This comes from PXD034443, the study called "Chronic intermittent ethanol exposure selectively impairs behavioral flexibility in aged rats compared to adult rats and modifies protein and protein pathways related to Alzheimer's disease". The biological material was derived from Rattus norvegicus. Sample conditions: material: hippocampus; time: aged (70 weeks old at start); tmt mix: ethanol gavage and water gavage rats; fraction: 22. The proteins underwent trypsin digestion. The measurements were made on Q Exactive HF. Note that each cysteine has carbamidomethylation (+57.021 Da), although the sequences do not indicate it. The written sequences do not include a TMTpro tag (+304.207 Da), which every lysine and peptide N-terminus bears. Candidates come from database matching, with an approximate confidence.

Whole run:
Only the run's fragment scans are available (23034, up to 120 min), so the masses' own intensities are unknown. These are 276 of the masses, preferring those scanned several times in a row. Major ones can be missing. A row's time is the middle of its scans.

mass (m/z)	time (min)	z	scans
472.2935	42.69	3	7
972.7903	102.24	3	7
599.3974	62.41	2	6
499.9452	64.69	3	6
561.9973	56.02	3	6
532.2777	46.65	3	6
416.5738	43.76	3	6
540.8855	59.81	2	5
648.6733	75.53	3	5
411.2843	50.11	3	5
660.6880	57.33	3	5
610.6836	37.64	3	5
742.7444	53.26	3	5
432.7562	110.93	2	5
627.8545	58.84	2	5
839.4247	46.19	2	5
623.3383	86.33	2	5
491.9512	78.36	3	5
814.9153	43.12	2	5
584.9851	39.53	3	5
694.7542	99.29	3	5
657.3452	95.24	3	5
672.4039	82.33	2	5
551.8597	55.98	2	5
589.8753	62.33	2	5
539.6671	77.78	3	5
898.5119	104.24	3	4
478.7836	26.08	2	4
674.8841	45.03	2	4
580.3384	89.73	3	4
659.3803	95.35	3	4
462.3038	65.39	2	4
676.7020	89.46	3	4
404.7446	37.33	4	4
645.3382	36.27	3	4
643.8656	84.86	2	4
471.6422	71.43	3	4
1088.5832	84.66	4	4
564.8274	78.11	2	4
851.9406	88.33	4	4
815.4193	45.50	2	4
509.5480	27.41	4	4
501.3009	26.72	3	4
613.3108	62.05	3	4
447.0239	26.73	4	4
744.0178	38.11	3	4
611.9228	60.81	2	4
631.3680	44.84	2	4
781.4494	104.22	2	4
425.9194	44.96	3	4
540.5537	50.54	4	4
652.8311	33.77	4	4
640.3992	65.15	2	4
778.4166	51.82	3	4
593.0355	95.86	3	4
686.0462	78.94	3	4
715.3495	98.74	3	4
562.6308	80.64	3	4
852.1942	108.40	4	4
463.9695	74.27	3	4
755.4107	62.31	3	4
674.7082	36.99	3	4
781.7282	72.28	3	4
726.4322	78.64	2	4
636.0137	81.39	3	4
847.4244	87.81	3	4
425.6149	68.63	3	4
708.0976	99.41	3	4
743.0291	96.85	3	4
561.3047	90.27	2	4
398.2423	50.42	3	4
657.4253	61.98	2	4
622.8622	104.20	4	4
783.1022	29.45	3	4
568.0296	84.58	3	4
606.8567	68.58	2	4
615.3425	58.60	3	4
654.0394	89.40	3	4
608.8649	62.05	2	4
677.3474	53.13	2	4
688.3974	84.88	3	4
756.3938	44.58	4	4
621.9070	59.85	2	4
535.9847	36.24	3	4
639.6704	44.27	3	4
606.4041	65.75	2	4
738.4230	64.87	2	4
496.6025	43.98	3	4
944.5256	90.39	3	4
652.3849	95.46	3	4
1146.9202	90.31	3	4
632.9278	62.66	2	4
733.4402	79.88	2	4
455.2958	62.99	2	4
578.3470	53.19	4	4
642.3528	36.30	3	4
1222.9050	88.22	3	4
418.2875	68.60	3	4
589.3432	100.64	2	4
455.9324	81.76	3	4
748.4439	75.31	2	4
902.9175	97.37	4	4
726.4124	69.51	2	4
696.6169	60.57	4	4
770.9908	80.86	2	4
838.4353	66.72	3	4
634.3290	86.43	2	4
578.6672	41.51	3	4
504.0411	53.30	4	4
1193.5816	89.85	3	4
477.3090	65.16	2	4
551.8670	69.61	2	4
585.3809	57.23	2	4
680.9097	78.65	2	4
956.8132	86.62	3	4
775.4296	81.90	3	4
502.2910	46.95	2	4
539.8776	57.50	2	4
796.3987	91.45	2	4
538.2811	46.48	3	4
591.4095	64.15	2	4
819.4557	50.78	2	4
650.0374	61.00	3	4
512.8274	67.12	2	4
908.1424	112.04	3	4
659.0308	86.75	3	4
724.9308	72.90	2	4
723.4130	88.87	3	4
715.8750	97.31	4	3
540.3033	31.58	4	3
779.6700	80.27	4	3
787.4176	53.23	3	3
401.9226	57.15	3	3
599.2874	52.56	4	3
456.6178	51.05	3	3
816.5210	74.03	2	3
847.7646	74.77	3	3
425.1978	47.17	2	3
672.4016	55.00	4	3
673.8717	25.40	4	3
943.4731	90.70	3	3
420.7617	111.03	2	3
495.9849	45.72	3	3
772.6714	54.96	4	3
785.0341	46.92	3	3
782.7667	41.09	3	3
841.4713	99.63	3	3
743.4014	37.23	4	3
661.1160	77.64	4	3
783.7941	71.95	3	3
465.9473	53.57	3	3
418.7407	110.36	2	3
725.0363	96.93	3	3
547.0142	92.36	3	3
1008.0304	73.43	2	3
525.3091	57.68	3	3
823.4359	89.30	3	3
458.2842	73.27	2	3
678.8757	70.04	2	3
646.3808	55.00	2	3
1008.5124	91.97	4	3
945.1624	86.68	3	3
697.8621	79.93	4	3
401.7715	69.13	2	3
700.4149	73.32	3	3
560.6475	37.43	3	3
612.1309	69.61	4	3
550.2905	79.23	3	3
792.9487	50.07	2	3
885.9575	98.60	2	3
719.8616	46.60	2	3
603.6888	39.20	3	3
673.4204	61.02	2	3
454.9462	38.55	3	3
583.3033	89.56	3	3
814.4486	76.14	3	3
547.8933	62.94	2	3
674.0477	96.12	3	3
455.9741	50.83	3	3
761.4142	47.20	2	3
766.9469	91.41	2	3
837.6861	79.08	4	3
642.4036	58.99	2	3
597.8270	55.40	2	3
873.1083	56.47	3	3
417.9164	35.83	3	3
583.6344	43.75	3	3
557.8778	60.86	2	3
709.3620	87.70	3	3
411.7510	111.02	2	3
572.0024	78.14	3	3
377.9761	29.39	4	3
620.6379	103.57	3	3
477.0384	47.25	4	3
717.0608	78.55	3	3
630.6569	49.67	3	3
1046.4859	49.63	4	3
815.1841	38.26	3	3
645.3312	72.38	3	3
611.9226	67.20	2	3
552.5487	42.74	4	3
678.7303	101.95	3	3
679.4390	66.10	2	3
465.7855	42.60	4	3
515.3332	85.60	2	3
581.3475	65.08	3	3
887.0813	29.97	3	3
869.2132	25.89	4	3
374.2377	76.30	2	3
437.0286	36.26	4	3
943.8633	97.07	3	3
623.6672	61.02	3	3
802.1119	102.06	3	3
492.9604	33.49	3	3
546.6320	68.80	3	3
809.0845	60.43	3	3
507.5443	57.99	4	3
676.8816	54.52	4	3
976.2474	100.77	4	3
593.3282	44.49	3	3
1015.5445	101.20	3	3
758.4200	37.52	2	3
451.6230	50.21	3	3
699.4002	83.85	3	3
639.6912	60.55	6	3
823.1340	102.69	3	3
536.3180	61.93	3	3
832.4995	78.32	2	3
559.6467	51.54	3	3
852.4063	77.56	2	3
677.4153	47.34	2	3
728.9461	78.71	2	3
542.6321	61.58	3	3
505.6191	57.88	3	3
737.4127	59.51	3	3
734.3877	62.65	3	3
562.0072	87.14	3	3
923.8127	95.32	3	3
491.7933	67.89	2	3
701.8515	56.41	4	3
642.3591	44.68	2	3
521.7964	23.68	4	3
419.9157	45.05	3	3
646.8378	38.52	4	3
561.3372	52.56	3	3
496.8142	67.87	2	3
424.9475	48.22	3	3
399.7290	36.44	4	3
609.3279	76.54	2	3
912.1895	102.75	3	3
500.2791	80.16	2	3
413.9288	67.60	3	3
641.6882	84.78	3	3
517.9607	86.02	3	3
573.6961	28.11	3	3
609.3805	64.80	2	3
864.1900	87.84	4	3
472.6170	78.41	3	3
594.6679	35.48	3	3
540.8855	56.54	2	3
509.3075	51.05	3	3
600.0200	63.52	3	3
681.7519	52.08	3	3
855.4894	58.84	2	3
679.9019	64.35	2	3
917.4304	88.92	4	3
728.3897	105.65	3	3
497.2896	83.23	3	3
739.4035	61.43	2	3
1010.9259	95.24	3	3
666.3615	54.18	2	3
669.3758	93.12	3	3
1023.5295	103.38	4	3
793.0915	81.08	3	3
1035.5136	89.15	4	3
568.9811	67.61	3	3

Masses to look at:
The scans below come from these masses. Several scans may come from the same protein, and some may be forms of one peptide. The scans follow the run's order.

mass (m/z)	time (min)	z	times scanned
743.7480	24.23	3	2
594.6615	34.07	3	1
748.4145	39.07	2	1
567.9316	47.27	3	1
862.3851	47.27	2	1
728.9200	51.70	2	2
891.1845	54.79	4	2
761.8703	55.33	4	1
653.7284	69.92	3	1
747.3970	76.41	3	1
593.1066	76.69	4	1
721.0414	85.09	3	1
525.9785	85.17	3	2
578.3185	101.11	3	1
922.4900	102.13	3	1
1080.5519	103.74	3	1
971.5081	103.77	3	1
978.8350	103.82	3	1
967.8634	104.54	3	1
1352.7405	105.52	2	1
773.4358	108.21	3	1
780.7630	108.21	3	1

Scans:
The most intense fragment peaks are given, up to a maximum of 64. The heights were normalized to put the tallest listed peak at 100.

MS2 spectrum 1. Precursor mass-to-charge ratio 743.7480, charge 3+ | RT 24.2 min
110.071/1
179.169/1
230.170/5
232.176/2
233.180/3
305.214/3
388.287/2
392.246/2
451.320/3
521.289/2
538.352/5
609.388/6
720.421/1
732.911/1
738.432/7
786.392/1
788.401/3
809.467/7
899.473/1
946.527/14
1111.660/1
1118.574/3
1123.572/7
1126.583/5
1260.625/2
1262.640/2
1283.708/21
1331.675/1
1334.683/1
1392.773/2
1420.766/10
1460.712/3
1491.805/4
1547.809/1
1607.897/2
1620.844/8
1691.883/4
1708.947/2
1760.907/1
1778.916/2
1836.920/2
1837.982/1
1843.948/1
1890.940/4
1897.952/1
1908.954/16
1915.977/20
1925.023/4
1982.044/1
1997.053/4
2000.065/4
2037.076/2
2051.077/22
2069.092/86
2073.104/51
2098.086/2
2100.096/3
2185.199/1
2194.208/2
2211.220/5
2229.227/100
Best match: SETGKGDHAEASK
ID confidence: 0.99
Protein: APC membrane recruitment protein 2 (Amer2, A0A0G2JWK6)
Ion assignments: imm. H = 110.071 | intact tag = 305.214 | b1 = 392.246 | y1 = 451.320 | b2 = 521.289 | y2 = 538.352 | y3 = 609.388 | y4-H2O = 720.421 | y4 = 738.432 | y5 = 809.467 | y6 = 946.527 | b5 = 1111.660 | y8 = 1118.574 | b7 = 1283.708 | a8 = 1392.773 | b8 = 1420.766 | b9 = 1491.805 | y10 = 1607.897 | b10 = 1620.844 | b11 = 1691.883 | y11 = 1708.947 | b12-H2O = 1760.907 | b12 = 1778.916 | y12 = 1837.982 | precursor = 2229.227

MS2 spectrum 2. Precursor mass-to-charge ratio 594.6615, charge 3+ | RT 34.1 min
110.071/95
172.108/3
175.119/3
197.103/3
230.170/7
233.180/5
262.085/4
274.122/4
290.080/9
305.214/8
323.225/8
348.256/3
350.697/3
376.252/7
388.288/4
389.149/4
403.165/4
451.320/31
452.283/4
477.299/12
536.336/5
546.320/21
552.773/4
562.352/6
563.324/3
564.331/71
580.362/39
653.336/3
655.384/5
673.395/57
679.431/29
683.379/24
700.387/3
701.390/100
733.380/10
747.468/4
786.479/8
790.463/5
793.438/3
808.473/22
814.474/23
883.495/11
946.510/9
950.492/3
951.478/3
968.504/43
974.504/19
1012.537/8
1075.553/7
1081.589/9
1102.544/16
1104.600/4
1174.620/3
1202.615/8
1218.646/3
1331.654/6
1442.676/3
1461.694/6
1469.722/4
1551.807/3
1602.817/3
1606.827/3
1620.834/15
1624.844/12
Best match: ATSHICEVEK
ID confidence: 0.99
Protein: CAP-Gly domain-containing linker protein 2 (Clip2, O55156)
Ion assignments: imm. H = 110.071 | CE-CO internal = 262.085 | IC internal = 274.122 | CE internal = 290.080 | intact tag = 305.214 | a1 = 348.256 | b1 = 376.252 | CEV internal = 389.149 | ICE internal = 403.165 | y1 = 451.320 | b2 = 477.299 | a3 = 536.336 | b3-H2O = 546.320 | y2-H2O = 562.352 | b3 = 564.331 | y2 = 580.362 | a4 = 673.395 | y3 = 679.431 | b4-H2O = 683.379 | b4 = 701.390 | a5 = 786.479 | y4-H2O = 790.463 | y4 = 808.473 | b5 = 814.474 | a6 = 946.510 | y5-H2O = 950.492 | y5-NH3 = 951.478 | y5 = 968.504 | b6 = 974.504 | y6 = 1081.589 | a8 = 1174.620 | b8 = 1202.615 | y7 = 1218.646 | b9 = 1331.654

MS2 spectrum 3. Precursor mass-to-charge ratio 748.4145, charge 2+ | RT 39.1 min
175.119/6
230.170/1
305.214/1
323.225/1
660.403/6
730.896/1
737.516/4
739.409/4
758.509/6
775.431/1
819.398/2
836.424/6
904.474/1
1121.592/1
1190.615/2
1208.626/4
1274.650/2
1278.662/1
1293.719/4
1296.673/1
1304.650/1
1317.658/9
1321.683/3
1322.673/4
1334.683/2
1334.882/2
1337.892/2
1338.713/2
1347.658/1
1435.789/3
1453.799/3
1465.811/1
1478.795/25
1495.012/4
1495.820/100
Best match: MREDVVSSIR
ID confidence: 0.99
Protein: RCG54790, isoform CRA_c (Tomm5, A6IJ86)
Ion assignments: y1 = 175.119 | intact tag = 305.214 | y6 = 660.403 | precursor-H2O 2+ = 739.409 | y7 = 775.431 | b4-NH3 = 819.398 | b4 = 836.424 | y8 = 904.474 | b7 = 1121.592 | b8-H2O = 1190.615 | b8 = 1208.626 | precursor = 1495.820

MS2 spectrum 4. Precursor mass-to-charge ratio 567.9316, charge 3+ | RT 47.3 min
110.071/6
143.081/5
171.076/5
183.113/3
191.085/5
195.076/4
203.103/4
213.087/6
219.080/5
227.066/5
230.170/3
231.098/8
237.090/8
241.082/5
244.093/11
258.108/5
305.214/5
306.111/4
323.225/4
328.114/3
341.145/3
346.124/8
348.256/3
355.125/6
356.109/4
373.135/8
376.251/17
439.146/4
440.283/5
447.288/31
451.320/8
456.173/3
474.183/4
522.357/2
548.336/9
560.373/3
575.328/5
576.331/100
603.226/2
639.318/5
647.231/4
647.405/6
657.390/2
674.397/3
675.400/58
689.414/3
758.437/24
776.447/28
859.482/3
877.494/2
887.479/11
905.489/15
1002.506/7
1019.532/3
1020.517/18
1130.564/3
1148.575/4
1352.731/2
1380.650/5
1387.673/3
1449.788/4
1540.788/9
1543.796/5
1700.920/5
Best match: AAEVTEDQETSMS
ID confidence: 0.99
Protein: Caytaxin (Atcay, Q1M168)
Ion assignments: TE-CO internal = 203.103 | TE-H2O internal = 213.087 | y2-H2O = 219.080 | TE internal = 231.098 | y2 = 237.090 | DQ internal = 244.093 | QE internal = 258.108 | intact tag = 305.214 | y3-H2O = 306.111 | TED-H2O internal = 328.114 | TED internal = 346.124 | a1 = 348.256 | EDQ-H2O internal = 355.125 | EDQ internal = 373.135 | b1 = 376.251 | b2 = 447.288 | TEDQ internal = 474.183 | a3 = 548.336 | b3 = 576.331 | a4 = 647.405 | b4-H2O = 657.390 | b4 = 675.400 | b5-H2O = 758.437 | b5 = 776.447 | a6 = 877.494 | b6-H2O = 887.479 | b6 = 905.489 | b7-H2O = 1002.506 | b7 = 1020.517 | b8-H2O = 1130.564 | b8 = 1148.575

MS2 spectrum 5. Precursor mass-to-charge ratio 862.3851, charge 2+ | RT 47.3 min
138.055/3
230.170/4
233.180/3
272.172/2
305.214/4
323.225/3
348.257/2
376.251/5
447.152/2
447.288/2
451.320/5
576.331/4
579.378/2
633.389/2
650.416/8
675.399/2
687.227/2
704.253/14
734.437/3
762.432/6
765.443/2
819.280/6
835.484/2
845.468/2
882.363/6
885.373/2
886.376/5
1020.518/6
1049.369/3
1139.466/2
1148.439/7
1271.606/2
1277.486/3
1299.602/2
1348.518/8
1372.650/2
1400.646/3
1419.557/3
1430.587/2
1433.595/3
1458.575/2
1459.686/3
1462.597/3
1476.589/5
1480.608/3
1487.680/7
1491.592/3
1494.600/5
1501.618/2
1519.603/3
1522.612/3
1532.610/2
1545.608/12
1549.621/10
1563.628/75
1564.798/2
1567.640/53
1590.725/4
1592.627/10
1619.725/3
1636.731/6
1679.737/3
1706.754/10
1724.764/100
Against scan 4, this peptide measures about 21.98 Da heavier. Shared peaks include that scan's b1, b2, b3, b4 and b7.
Best match: AAEVTEDQETSMS + a sodium ion in place of a proton (+21.982 Da) (site open)
ID confidence: 0.90
Protein: Caytaxin (Atcay, Q1M168)
Ion assignments: intact tag = 305.214 | a1 = 348.257 | b1 = 376.251 | b2 = 447.288 | b3 = 576.331 | b4 = 675.399 | y6-NH3 = 687.227 | y6 = 704.253 | y7 = 819.280 | b7 = 1020.518 | y9 = 1049.369 | y10 = 1148.439 | a9 = 1271.606 | y11 = 1277.486 | b9 = 1299.602 | y12 = 1348.518 | a10 = 1372.650 | b10 = 1400.646 | a11 = 1459.686 | b11 = 1487.680

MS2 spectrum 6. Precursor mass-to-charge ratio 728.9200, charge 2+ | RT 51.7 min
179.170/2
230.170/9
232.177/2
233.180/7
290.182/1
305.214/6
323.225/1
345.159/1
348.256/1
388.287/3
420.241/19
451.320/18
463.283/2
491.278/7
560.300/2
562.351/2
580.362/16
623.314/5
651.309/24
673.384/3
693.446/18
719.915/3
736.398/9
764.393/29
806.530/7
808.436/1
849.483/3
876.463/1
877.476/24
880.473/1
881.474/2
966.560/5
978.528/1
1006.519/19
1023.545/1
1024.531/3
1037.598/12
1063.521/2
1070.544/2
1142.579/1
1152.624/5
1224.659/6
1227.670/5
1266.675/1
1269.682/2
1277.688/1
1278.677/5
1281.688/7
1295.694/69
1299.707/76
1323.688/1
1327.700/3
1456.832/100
Best match: DACIIEK
ID confidence: 0.99
Protein: Cytochrome c oxidase copper chaperone (Cox17, Q76MV3)
Ion assignments: intact tag = 305.214 | ACI internal = 345.159 | b1 = 420.241 | y1 = 451.320 | a2 = 463.283 | b2 = 491.278 | y2-H2O = 562.351 | y2 = 580.362 | a3 = 623.314 | b3 = 651.309 | y3 = 693.446 | precursor-H2O 2+ = 719.915 | a4 = 736.398 | b4 = 764.393 | y4 = 806.530 | a5 = 849.483 | b5 = 877.476 | y5 = 966.560 | a6 = 978.528 | b6 = 1006.519 | y6 = 1037.598 | precursor = 1456.832

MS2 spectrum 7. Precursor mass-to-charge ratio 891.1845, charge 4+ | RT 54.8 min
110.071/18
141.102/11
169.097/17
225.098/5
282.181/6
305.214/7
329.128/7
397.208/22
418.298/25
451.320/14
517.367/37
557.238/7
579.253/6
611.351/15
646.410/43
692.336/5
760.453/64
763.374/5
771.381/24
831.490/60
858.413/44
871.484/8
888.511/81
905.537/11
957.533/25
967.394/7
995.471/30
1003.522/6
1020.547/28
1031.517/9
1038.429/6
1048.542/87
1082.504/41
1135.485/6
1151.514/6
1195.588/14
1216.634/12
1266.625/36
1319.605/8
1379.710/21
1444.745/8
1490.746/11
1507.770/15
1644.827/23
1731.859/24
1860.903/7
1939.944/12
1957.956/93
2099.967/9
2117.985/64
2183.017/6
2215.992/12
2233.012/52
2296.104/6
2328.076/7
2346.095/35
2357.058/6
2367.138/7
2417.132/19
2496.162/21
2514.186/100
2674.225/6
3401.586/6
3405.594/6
Best match: LVENAGCPALDCPESHQIALSHSCCK
ID confidence: 0.99
Protein: Protein kinase C-binding protein NELL2 (Nell2, Q62918)
Ion assignments: imm. H = 110.071 | PA-CO internal = 141.102 | PA internal = 169.097 | SH internal = 225.098 | PAL internal = 282.181 | intact tag = 305.214 | CPA internal = 329.128 | PALD internal = 397.208 | b1 = 418.298 | y1 = 451.320 | b2 = 517.367 | PALDC internal = 557.238 | PESHQ internal = 579.253 | y2 = 611.351 | b3 = 646.410 | PESHQI internal = 692.336 | b4 = 760.453 | y3 = 771.381 | b5 = 831.490 | y4 = 858.413 | b6-NH3 = 871.484 | b6 = 888.511 | y5 = 995.471 | a7 = 1020.547 | b7-NH3 = 1031.517 | b7 = 1048.542 | y6 = 1082.504 | y7 = 1195.588 | b9 = 1216.634 | y8 = 1266.625 | y9 = 1379.710 | b11 = 1444.745 | y10-NH3 = 1490.746 | y10 = 1507.770 | y11 = 1644.827 | y12 = 1731.859 | y13 = 1860.903 | y14-H2O = 1939.944 | y14 = 1957.956 | y15-H2O = 2099.967 | y15 = 2117.985 | b17 = 2183.017 | y16-NH3 = 2215.992 | y16 = 2233.012 | b18 = 2296.104 | y17-H2O = 2328.076 | y17 = 2346.095 | b19 = 2367.138 | y18 = 2417.132 | y19-H2O = 2496.162 | y19 = 2514.186 | y20 = 2674.225

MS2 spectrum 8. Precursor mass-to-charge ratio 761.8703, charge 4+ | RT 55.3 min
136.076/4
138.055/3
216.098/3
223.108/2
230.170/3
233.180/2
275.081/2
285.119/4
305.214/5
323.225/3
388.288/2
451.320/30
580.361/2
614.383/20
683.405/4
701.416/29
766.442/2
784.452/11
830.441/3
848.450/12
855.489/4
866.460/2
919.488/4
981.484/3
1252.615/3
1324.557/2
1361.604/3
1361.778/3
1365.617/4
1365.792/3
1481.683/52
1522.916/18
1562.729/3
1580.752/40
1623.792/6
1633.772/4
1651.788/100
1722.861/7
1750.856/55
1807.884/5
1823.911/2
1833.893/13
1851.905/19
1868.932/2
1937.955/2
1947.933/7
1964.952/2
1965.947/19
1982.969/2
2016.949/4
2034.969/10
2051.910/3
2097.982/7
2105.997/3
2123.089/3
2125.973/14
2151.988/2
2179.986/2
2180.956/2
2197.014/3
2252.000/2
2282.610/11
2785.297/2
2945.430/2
Best match: PFSTEDRDNDVAVTNCAM[+15.9949]SYK
ID confidence: 0.98
Protein: Tenascin-R (Tnr, Q05546)
Ion assignments: imm. Y = 136.076 | TN internal = 216.098 | NC internal = 275.081 | intact tag = 305.214 | y1 = 451.320 | y2 = 614.383 | y3-H2O = 683.405 | y3 = 701.416 | y4-CH4SO = 784.452 | y4-H2O = 830.441 | y4 = 848.450 | y5-CH4SO = 855.489 | b5 = 866.460 | y5 = 919.488 | b6 = 981.484 | b8 = 1252.615 | b10 = 1481.683 | b11-H2O = 1562.729 | b11 = 1580.752 | a12 = 1623.792 | b12-H2O = 1633.772 | b12 = 1651.788 | a13 = 1722.861 | b13 = 1750.856 | a14 = 1823.911 | b14-H2O = 1833.893 | b14 = 1851.905 | a15 = 1937.955 | b15-H2O = 1947.933 | b15 = 1965.947 | a16 = 2097.982 | b16 = 2125.973 | b17-NH3 = 2179.986 | b17 = 2197.014

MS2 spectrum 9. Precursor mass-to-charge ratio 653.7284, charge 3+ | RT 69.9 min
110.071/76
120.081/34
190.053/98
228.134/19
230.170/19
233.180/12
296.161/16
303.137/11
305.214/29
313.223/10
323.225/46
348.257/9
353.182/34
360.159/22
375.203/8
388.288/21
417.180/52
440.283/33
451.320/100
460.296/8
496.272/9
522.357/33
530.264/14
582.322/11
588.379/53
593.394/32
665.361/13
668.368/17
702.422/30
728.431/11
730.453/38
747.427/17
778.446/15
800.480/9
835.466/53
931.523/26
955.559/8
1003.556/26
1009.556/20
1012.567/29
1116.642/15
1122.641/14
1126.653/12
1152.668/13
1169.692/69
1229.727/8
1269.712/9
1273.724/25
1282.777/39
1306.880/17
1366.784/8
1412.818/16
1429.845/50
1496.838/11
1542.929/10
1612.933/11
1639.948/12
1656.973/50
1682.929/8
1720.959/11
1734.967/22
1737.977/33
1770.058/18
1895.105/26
Best match: SLCLGPALIHAAK
ID confidence: 0.99
Protein: Succinate dehydrogenase cytochrome b560 subunit, mitochondrial (Sdhc, F7FI92)
Ion assignments: imm. H = 110.071 | intact tag = 305.214 | y1 = 451.320 | y2 = 522.357 | y3 = 593.394 | b3 = 665.361 | y4 = 730.453 | b4 = 778.446 | b5 = 835.466 | b7 = 1003.556 | b8 = 1116.642 | b9 = 1229.727 | b10 = 1366.784

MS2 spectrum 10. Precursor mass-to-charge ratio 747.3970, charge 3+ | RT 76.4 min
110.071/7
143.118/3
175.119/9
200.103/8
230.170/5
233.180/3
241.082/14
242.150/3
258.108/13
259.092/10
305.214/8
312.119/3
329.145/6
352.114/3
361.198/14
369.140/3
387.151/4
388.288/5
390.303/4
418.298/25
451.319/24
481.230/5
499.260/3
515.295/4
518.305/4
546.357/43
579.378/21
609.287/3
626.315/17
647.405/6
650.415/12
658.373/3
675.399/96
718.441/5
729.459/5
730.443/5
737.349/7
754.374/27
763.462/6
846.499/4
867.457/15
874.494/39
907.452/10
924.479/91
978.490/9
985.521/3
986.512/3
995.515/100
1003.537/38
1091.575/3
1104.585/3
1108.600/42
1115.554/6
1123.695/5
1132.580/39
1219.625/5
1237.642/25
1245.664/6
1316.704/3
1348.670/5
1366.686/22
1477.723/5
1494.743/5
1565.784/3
Best match: LQEAQEELAGLQQHWR
ID confidence: 0.99
Protein: CAP-Gly domain-containing linker protein 2 (Clip2, O55156)
Ion assignments: imm. H = 110.071 | y1 = 175.119 | AQ internal = 200.103 | EE-H2O internal = 241.082 | LQ internal = 242.150 | QE internal = 258.108 | EE internal = 259.092 | intact tag = 305.214 | QEA internal = 329.145 | y2 = 361.198 | QEE-H2O internal = 369.140 | QEE internal = 387.151 | a1 = 390.303 | b1 = 418.298 | y3-NH3 = 481.230 | b2 = 546.357 | y4-NH3 = 609.287 | y4 = 626.315 | a3 = 647.405 | b3-NH3 = 658.373 | b3 = 675.399 | y5-NH3 = 737.349 | y5 = 754.374 | a5 = 846.499 | y6 = 867.457 | b5 = 874.494 | y7-NH3 = 907.452 | y7 = 924.479 | y8-NH3 = 978.490 | b6-H2O = 985.521 | b6-NH3 = 986.512 | y8 = 995.515 | b6 = 1003.537 | y9-NH3 = 1091.575 | a7 = 1104.585 | y9 = 1108.600 | b7-NH3 = 1115.554 | b7 = 1132.580 | y10-H2O = 1219.625 | y10 = 1237.642 | b8 = 1245.664 | b9 = 1316.704 | y11-H2O = 1348.670 | y11 = 1366.686 | y12-NH3 = 1477.723 | y12 = 1494.743 | y13 = 1565.784

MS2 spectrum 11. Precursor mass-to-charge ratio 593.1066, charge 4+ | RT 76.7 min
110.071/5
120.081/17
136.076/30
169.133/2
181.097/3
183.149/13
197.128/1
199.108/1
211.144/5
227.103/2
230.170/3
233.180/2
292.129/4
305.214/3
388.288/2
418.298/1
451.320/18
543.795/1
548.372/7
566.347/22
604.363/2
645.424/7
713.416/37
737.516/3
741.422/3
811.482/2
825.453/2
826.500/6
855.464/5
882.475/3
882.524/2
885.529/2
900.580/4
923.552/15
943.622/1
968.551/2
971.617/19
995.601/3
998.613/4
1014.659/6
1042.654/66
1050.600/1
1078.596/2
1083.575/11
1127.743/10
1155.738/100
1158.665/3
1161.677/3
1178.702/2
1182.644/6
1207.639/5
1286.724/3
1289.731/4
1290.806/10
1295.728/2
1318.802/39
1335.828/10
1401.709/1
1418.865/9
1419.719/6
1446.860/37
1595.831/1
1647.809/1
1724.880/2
Best match: KYAALYQPLFDK
ID confidence: 0.99
Protein: Nucleosome assembly protein 1-like 4 (Nap1l4, Q5U2Z3)
Ion assignments: imm. F = 120.081 | imm. Y = 136.076 | PL-CO internal = 183.149 | PL internal = 211.144 | YQ internal = 292.129 | intact tag = 305.214 | y1 = 451.320 | y2 = 566.347 | y3 = 713.416 | b1 = 737.516 | y4 = 826.500 | b2 = 900.580 | y5 = 923.552 | a3 = 943.622 | b3 = 971.617 | a4 = 1014.659 | b4 = 1042.654 | a5 = 1127.743 | b5 = 1155.738 | a6 = 1290.806 | b6 = 1318.802 | a7 = 1418.865 | b7 = 1446.860

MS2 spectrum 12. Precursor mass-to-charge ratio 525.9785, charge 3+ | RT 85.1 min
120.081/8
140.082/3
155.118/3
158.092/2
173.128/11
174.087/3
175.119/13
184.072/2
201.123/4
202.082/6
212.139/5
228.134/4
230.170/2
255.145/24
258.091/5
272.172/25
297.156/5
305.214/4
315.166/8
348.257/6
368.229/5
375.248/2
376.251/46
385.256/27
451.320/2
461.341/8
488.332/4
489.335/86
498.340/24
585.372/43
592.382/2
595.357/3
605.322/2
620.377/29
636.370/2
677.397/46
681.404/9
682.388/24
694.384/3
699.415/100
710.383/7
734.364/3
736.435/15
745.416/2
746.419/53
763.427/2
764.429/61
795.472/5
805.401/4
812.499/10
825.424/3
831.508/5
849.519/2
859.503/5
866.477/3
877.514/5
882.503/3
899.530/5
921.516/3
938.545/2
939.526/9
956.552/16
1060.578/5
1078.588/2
Best match: AIMGSINSILPR
ID confidence: 0.99
Protein: Very-long-chain 3-oxoacyl-CoA reductase (Hsd17b12, Q6P7R8)
Ion assignments: y1-NH3 = 158.092 | SI-CO internal = 173.128 | NS-CO internal = 174.087 | y1 = 175.119 | NS-H2O internal = 184.072 | SI internal = 201.123 | NS internal = 202.082 | IN internal = 228.134 | y2-NH3 = 255.145 | y2 = 272.172 | SIN-H2O internal = 297.156 | intact tag = 305.214 | SIN internal = 315.166 | a1 = 348.257 | y3-NH3 = 368.229 | b1 = 376.251 | y3 = 385.256 | a2 = 461.341 | b2 = 489.335 | y4 = 498.340 | y5 = 585.372 | a3 = 592.382 | b3 = 620.377 | b4 = 677.397 | y6-H2O = 681.404 | y6-NH3 = 682.388 | y6 = 699.415 | a5 = 736.435 | b5-H2O = 746.419 | b5 = 764.429 | y7-NH3 = 795.472 | y7 = 812.499 | a6 = 849.519 | b6-H2O = 859.503 | b6 = 877.514 | y8-NH3 = 882.503 | y8 = 899.530 | y9-H2O = 938.545 | y9-NH3 = 939.526 | y9 = 956.552 | b8-H2O = 1060.578 | b8 = 1078.588

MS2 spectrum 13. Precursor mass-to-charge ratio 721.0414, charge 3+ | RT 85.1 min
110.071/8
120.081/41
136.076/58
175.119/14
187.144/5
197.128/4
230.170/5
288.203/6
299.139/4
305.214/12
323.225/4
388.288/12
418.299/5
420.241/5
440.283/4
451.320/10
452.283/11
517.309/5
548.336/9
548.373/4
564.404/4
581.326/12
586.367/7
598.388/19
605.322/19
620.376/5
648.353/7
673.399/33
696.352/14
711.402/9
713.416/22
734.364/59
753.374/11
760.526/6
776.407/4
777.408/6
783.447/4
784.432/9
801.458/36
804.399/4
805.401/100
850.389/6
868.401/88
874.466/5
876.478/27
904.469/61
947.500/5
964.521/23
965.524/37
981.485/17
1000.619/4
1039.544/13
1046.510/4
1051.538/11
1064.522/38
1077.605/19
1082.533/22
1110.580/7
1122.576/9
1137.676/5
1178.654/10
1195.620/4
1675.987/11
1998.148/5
Best match: DGQEAVFAYYDKF
ID confidence: 0.99
Protein: Tenascin-R (Tnr, Q05546)
Ion assignments: imm. F = 120.081 | imm. Y = 136.076 | intact tag = 305.214 | b1 = 420.241 | DK internal = 548.336 | y2 = 598.388 | b3 = 605.322 | YDK internal = 711.402 | y3 = 713.416 | b4 = 734.364 | a5 = 777.408 | b5 = 805.401 | YYDK internal = 874.466 | y4 = 876.478 | b6 = 904.469 | y5 = 1039.544 | b7 = 1051.538 | y6 = 1110.580 | b8 = 1122.576

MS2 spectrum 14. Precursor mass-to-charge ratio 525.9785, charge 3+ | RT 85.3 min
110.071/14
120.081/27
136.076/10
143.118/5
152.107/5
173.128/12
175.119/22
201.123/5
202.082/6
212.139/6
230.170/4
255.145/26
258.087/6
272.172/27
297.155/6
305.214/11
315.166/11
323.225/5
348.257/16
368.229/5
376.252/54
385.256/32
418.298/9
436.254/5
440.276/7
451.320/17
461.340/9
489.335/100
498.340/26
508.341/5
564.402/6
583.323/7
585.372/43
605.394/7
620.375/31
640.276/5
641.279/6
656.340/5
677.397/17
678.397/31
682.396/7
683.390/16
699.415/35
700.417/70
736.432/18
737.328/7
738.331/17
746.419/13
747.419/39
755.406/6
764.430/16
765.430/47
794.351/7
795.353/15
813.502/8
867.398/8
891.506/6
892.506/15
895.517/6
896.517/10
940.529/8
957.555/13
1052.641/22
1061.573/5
The same precursor as scan 12 and at about the same time. Shared peaks include scan 12's b4, b5, y1, y2, y3, y4, y5 and y6.
Best match: AIMGSINSILPR
ID confidence: 0.99
Protein: Very-long-chain 3-oxoacyl-CoA reductase (Hsd17b12, Q6P7R8)
Ion assignments: SI-CO internal = 173.128 | y1 = 175.119 | SI internal = 201.123 | NS internal = 202.082 | y2-NH3 = 255.145 | y2 = 272.172 | SIN-H2O internal = 297.155 | intact tag = 305.214 | SIN internal = 315.166 | a1 = 348.257 | y3-NH3 = 368.229 | b1 = 376.252 | y3 = 385.256 | a2 = 461.340 | b2 = 489.335 | y4 = 498.340 | y5 = 585.372 | b3 = 620.375 | b4 = 677.397 | y6 = 699.415 | a5 = 736.432 | b5-H2O = 746.419 | b5 = 764.430

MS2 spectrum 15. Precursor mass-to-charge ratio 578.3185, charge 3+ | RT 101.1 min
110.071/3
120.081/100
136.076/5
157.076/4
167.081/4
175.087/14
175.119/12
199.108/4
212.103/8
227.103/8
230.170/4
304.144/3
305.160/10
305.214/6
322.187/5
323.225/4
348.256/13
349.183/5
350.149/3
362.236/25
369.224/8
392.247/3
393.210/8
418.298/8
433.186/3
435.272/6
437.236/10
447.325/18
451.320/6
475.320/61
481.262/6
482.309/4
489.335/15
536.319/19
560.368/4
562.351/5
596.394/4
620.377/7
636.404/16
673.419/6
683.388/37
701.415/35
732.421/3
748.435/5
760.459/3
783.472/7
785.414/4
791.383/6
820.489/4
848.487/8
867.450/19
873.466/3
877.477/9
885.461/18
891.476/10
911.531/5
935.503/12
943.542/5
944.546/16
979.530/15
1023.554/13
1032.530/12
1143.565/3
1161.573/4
Best match: GIPEFW[+15.9949]FTIFR
ID confidence: 0.90
Protein: Nucleosome assembly protein 1-like 4 (Nap1l4, Q5U2Z3)
Ion assignments: imm. F = 120.081 | y1 = 175.119 | PE-CO internal = 199.108 | PE internal = 227.103 | y2-NH3 = 305.160 | intact tag = 305.214 | y2 = 322.187 | FW[+15.9949] internal = 350.149 | b1 = 362.236 | y3 = 435.272 | a2 = 447.325 | b2 = 475.320 | y4 = 536.319 | a4 = 673.419 | y5 = 683.388 | b4 = 701.415 | a5 = 820.489 | b5 = 848.487 | y6-H2O = 867.450 | y6 = 885.461 | y7 = 1032.530 | y8-H2O = 1143.565 | y8 = 1161.573

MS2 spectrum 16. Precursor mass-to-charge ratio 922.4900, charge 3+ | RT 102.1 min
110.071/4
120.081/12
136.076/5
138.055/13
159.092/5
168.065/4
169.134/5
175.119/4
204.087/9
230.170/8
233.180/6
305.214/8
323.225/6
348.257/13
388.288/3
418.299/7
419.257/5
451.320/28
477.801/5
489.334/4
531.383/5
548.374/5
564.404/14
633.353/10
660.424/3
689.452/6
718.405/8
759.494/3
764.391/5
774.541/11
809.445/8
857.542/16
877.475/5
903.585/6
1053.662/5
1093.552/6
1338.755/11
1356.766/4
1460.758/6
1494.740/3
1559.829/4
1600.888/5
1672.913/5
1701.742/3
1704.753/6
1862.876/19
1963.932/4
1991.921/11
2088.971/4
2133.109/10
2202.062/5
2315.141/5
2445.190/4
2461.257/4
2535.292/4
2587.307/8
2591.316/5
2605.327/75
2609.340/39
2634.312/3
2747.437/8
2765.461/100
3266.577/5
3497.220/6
Best match: NVDMLSELVQEYDEPILK plus a sodium ion in place of a proton (+21.982 Da), site not determined
ID confidence: 0.90
Protein: Nucleosome assembly protein 1-like 4 (Nap1l4, Q5U2Z3)
Ion assignments: imm. Y = 136.076 | intact tag = 305.214 | b1 = 419.257 | y1 = 451.320 | y2 = 564.404 | b3 = 633.353 | b4 = 764.391 | y4 = 774.541 | b5 = 877.475 | y5 = 903.585 | b7 = 1093.552 | y9 = 1460.758 | y10 = 1559.829 | y11 = 1672.913 | b13 = 1862.876 | a14 = 1963.932 | b14 = 1991.921 | b15 = 2088.971 | y15 = 2133.109 | b16 = 2202.062 | b17 = 2315.141 | precursor = 2765.461

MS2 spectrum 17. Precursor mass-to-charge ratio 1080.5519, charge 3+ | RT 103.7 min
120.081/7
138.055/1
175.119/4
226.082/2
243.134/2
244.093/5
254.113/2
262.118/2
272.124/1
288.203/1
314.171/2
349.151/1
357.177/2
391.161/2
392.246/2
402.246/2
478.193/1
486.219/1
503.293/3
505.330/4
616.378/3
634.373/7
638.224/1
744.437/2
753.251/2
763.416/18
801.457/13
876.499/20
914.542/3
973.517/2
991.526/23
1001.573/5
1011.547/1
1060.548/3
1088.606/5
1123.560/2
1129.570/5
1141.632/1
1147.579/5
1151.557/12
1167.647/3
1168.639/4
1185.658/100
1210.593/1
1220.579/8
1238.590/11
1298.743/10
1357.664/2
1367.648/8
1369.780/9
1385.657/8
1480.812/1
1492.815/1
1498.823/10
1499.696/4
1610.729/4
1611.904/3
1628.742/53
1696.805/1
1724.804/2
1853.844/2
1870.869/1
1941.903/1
Best match: SIEELDCSFNEIEALPSSIGQLTNIR
ID confidence: 0.99
Protein: Erbin (Erbin, A0A8I6AE43)
Ion assignments: imm. F = 120.081 | y1 = 175.119 | NE-H2O internal = 226.082 | IE internal = 243.134 | NE internal = 244.093 | PSS-H2O internal = 254.113 | FN internal = 262.118 | PSS internal = 272.124 | y2 = 288.203 | IEA internal = 314.171 | SFN internal = 349.151 | NEI internal = 357.177 | FNE internal = 391.161 | b1 = 392.246 | y3 = 402.246 | SFNE internal = 478.193 | NEIE internal = 486.219 | y4 = 503.293 | b2 = 505.330 | y5 = 616.378 | b3 = 634.373 | y6 = 744.437 | b4 = 763.416 | y7 = 801.457 | b5 = 876.499 | y8 = 914.542 | b6-H2O = 973.517 | b6 = 991.526 | y9 = 1001.573 | y10 = 1088.606 | a7 = 1123.560 | b7 = 1151.557 | y11-H2O = 1167.647 | y11-NH3 = 1168.639 | y11 = 1185.658 | a8 = 1210.593 | b8-H2O = 1220.579 | b8 = 1238.590 | y12 = 1298.743 | a9 = 1357.664 | b9-H2O = 1367.648 | y13 = 1369.780 | b9 = 1385.657 | y14-H2O = 1480.812 | y14 = 1498.823 | b10 = 1499.696 | b11-H2O = 1610.729 | y15 = 1611.904 | b11 = 1628.742 | b12-NH3 = 1724.804 | b13-NH3 = 1853.844 | b13 = 1870.869 | b14 = 1941.903

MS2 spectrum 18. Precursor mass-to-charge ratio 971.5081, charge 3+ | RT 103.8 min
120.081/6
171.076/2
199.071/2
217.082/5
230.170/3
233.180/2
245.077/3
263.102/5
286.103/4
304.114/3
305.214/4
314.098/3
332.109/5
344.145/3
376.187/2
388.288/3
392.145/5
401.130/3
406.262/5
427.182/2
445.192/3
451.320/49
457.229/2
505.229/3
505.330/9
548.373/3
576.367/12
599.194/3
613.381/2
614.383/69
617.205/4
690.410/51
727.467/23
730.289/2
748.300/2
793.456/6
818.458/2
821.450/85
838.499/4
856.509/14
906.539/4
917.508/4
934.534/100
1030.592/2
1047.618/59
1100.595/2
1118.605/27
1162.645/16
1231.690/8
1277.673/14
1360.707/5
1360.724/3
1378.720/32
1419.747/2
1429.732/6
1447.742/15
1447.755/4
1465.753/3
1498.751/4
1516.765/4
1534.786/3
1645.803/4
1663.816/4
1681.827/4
Best match: TVANMLIDDTSSEIFDELYK
ID confidence: 0.99
Protein: TNF alpha induced protein 8 like 3 (Tnfaip8l3, F1LX20)
Ion assignments: imm. F = 120.081 | DT-H2O internal = 199.071 | DT internal = 217.082 | DE internal = 245.077 | FD internal = 263.102 | DTS-H2O internal = 286.103 | DTS internal = 304.114 | intact tag = 305.214 | DDT-H2O internal = 314.098 | DDT internal = 332.109 | IDD internal = 344.145 | IFD internal = 376.187 | FDE internal = 392.145 | b1 = 406.262 | IDDT internal = 445.192 | y1 = 451.320 | LIDD internal = 457.229 | EIFD internal = 505.229 | b2 = 505.330 | a3 = 548.373 | b3 = 576.367 | y2 = 614.383 | b4 = 690.410 | y3 = 727.467 | a5 = 793.456 | b5 = 821.450 | y4-H2O = 838.499 | y4 = 856.509 | a6 = 906.539 | b6-NH3 = 917.508 | b6 = 934.534 | b7-NH3 = 1030.592 | b7 = 1047.618 | y6-H2O = 1100.595 | y6 = 1118.605 | b8 = 1162.645 | y7 = 1231.690 | b9 = 1277.673 | b10-H2O = 1360.707 | y8 = 1360.724 | b10 = 1378.720 | b11-H2O = 1447.742 | y9 = 1447.755 | b11 = 1465.753 | y10 = 1534.786 | b13-H2O = 1663.816 | b13 = 1681.827

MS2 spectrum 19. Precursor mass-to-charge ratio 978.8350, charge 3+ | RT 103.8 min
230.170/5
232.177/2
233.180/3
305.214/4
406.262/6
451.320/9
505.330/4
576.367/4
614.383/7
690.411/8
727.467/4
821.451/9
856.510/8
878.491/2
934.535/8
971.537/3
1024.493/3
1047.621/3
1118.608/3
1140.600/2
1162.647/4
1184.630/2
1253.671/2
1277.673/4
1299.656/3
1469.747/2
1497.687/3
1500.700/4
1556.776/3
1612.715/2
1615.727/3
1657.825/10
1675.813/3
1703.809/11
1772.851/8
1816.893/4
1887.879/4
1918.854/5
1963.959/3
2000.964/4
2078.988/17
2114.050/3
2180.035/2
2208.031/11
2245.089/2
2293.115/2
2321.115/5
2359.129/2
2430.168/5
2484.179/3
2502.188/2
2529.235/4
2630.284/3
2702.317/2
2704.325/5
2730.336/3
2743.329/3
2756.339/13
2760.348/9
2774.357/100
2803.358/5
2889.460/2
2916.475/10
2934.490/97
Relative to scan 18, this peptide measures about 21.98 Da heavier. Shared peaks include that scan's b7, b8, b9, y1, y2, y3, y4 and y6. Moved by the same mass: that scan's b13 to 1703.809, y9 to 1469.747, y10 to 1556.776.
Best match: TVANMLIDDTSSEIFDELYK with a sodium ion in place of a proton (+21.982 Da) (unlocalised)
ID confidence: 0.90
Protein: TNF alpha induced protein 8 like 3 (Tnfaip8l3, F1LX20)
Ion assignments: intact tag = 305.214 | b1 = 406.262 | y1 = 451.320 | b2 = 505.330 | b3 = 576.367 | y2 = 614.383 | b4 = 690.411 | y3 = 727.467 | b5 = 821.451 | y4 = 856.510 | b6 = 934.535 | y5 = 971.537 | b7 = 1047.621 | y6 = 1118.608 | b8 = 1162.647 | b9 = 1277.673 | y9 = 1469.747 | y10 = 1556.776 | y11 = 1657.825 | a13 = 1675.813 | b13 = 1703.809 | y12 = 1772.851 | b14 = 1816.893 | y13 = 1887.879 | b15 = 1963.959 | y14 = 2000.964 | b16 = 2078.988 | y15 = 2114.050 | a17 = 2180.035 | b17 = 2208.031 | y16 = 2245.089 | a18 = 2293.115 | b18 = 2321.115 | y17 = 2359.129 | y18 = 2430.168 | b19 = 2484.179 | y19 = 2529.235 | precursor = 2934.490

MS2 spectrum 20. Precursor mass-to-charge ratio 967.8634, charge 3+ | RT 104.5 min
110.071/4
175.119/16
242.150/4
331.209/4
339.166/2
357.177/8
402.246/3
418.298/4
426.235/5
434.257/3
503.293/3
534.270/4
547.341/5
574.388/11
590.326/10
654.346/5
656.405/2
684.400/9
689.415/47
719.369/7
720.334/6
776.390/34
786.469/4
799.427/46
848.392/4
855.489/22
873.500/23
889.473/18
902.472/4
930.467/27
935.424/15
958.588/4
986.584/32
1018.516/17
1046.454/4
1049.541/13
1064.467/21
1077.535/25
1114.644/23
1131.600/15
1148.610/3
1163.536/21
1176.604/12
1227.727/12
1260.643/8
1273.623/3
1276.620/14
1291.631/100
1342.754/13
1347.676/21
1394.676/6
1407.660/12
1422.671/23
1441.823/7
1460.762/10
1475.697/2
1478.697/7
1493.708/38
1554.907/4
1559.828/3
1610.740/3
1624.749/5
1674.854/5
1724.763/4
Best match: LGVDPSLQIDVLSELELGESTAGVR
ID confidence: 0.99
Protein: Protein kinase C-binding protein NELL2 (Nell2, Q62918)
Ion assignments: y1 = 175.119 | LQ internal = 242.150 | y3 = 331.209 | QID internal = 357.177 | y4 = 402.246 | b1 = 418.298 | PSLQ internal = 426.235 | y5 = 503.293 | b3 = 574.388 | y6 = 590.326 | PSLQID internal = 654.346 | b4 = 689.415 | y7 = 719.369 | y8 = 776.390 | b5 = 786.469 | b6-H2O = 855.489 | b6 = 873.500 | y9 = 889.473 | a7 = 958.588 | b7 = 986.584 | y10 = 1018.516 | b8 = 1114.644 | y11 = 1131.600 | b9 = 1227.727 | y12 = 1260.643 | b10 = 1342.754 | y13 = 1347.676 | b11 = 1441.823 | y14 = 1460.762 | b12 = 1554.907 | y15 = 1559.828 | y16 = 1674.854

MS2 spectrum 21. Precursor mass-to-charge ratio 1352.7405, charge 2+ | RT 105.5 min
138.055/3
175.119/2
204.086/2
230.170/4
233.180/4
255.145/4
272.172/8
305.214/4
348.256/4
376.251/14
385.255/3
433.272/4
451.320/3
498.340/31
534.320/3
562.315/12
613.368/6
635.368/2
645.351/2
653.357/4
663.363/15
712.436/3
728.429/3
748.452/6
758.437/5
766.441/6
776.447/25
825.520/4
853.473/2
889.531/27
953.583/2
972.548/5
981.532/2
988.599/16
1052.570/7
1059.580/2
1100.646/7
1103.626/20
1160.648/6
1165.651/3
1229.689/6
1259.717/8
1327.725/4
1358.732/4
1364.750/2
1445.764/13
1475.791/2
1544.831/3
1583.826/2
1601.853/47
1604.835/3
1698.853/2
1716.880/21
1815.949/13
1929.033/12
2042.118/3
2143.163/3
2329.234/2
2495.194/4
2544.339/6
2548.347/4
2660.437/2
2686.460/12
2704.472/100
Best match: AGETILVDGVSEEFQLVDLLPR
ID confidence: 0.99
Protein: Tenascin-R (Tnr, Q05546)
Ion assignments: y1 = 175.119 | y2-NH3 = 255.145 | y2 = 272.172 | intact tag = 305.214 | a1 = 348.256 | b1 = 376.251 | y3 = 385.255 | b2 = 433.272 | y4 = 498.340 | a3 = 534.320 | b3 = 562.315 | y5 = 613.368 | a4 = 635.368 | b4-H2O = 645.351 | b4 = 663.363 | y6 = 712.436 | a5 = 748.452 | b5-H2O = 758.437 | b5 = 776.447 | y7 = 825.520 | b6 = 889.531 | y8 = 953.583 | b7 = 988.599 | y9 = 1100.646 | b8 = 1103.626 | b9 = 1160.648 | y10 = 1229.689 | b10 = 1259.717 | y11 = 1358.732 | y12 = 1445.764 | b12 = 1475.791 | y13 = 1544.831 | y14 = 1601.853 | b13 = 1604.835 | y15 = 1716.880 | y16 = 1815.949 | y17 = 1929.033 | y18 = 2042.118 | y19 = 2143.163 | y21 = 2329.234 | precursor = 2704.472

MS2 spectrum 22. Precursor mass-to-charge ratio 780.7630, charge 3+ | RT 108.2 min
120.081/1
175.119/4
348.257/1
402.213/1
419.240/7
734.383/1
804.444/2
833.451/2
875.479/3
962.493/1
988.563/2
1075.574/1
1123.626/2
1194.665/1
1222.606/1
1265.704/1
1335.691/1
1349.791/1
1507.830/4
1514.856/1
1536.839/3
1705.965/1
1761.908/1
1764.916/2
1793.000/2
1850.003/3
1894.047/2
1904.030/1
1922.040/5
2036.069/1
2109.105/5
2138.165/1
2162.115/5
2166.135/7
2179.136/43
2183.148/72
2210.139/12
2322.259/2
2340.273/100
Best match: none found

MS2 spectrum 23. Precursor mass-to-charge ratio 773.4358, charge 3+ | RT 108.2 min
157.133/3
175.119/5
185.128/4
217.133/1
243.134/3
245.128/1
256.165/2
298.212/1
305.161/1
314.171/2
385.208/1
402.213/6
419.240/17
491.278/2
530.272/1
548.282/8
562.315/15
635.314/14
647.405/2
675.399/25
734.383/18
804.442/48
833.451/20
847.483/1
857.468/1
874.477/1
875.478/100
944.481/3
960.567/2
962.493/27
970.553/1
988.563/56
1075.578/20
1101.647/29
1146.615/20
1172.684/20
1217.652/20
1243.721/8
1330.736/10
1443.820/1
Best match: GEAIEAILAALEVVSEPFR
ID confidence: 0.99
Protein: 26S proteasome non-ATPase regulatory subunit 2 (Psmd2, Q4FZT9)
Ion assignments: AI-CO internal = 157.133 | y1 = 175.119 | AI internal = 185.128 | PF-CO internal = 217.133 | IE internal = 243.134 | PF internal = 245.128 | LAA internal = 256.165 | AIL internal = 298.212 | y2-NH3 = 305.161 | EAI internal = 314.171 | AIEA internal = 385.208 | y3-NH3 = 402.213 | y3 = 419.240 | b2 = 491.278 | y4-H2O = 530.272 | y4 = 548.282 | b3 = 562.315 | y5 = 635.314 | a4 = 647.405 | b4 = 675.399 | y6 = 734.383 | b5 = 804.442 | y7 = 833.451 | a6 = 847.483 | b6-H2O = 857.468 | b6 = 875.478 | y8-H2O = 944.481 | a7 = 960.567 | y8 = 962.493 | b7-H2O = 970.553 | b7 = 988.563 | y9 = 1075.578 | b8 = 1101.647 | y10 = 1146.615 | b9 = 1172.684 | y11 = 1217.652 | b10 = 1243.721 | y12 = 1330.736 | y13 = 1443.820

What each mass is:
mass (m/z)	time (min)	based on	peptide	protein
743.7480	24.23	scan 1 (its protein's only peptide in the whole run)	SETGKGDHAEASK	Amer2 (rests on one peptide)
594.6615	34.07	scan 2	ATSHICEVEK	Clip2
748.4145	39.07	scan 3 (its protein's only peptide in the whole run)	MREDVVSSIR	Tomm5 (rests on one peptide)
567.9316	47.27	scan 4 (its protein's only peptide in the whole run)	AAEVTEDQETSMS	Atcay (rests on one peptide)
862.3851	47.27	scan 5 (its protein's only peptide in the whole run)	AAEVTEDQETSMS plus a sodium ion in place of a proton (+21.982 Da), site not determined	Atcay (rests on one peptide)
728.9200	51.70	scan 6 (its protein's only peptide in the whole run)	DACIIEK	Cox17 (rests on one peptide)
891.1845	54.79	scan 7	LVENAGCPALDCPESHQIALSHSCCK	Nell2
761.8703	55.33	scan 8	PFSTEDRDNDVAVTNCAM[+15.9949]SYK	Tnr
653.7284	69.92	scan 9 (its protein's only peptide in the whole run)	SLCLGPALIHAAK	Sdhc (rests on one peptide)
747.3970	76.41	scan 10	LQEAQEELAGLQQHWR	Clip2
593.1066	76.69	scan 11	KYAALYQPLFDK	Nap1l4
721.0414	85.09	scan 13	DGQEAVFAYYDKF	Tnr
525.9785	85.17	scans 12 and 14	AIMGSINSILPR	Hsd17b12
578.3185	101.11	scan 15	GIPEFW[+15.9949]FTIFR	Nap1l4
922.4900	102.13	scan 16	NVDMLSELVQEYDEPILK with a sodium ion in place of a proton (+21.982 Da); the site is not settled	Nap1l4
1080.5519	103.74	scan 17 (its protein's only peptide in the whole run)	SIEELDCSFNEIEALPSSIGQLTNIR	Erbin (rests on one peptide)
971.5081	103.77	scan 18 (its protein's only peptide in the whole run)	TVANMLIDDTSSEIFDELYK	Tnfaip8l3 (rests on one peptide)
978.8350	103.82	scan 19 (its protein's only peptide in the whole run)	TVANMLIDDTSSEIFDELYK, carrying a sodium ion in place of a proton (+21.982 Da) at an undetermined site	Tnfaip8l3 (rests on one peptide)
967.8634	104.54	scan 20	LGVDPSLQIDVLSELELGESTAGVR	Nell2
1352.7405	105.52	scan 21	AGETILVDGVSEEFQLVDLLPR	Tnr
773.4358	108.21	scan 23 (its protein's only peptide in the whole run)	GEAIEAILAALEVVSEPFR	Psmd2 (rests on one peptide)
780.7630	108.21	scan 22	unassigned	-

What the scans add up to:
- Scans 2 and 10: 2 peptides of CAP-Gly domain-containing linker protein 2 (Clip2, O55156). These scans cover residues 386-395 and 690-705 of its 1046 residues.
- Scans 7 and 20: 2 peptides of Protein kinase C-binding protein NELL2 (Nell2, Q62918). These scans cover residues 25-49 and 371-396 of its 819 residues.
- Scans 8, 13 and 21: 3 peptides of Tenascin-R (Tnr, Q05546). These scans cover residues 991-1012, 1230-1242 and 1273-1293 of its 1356 residues.
- Scans 11, 15 and 16: 3 peptides of Nucleosome assembly protein 1-like 4 (Nap1l4, Q5U2Z3). These scans cover residues 94-105 and 158-186 of its 386 residues.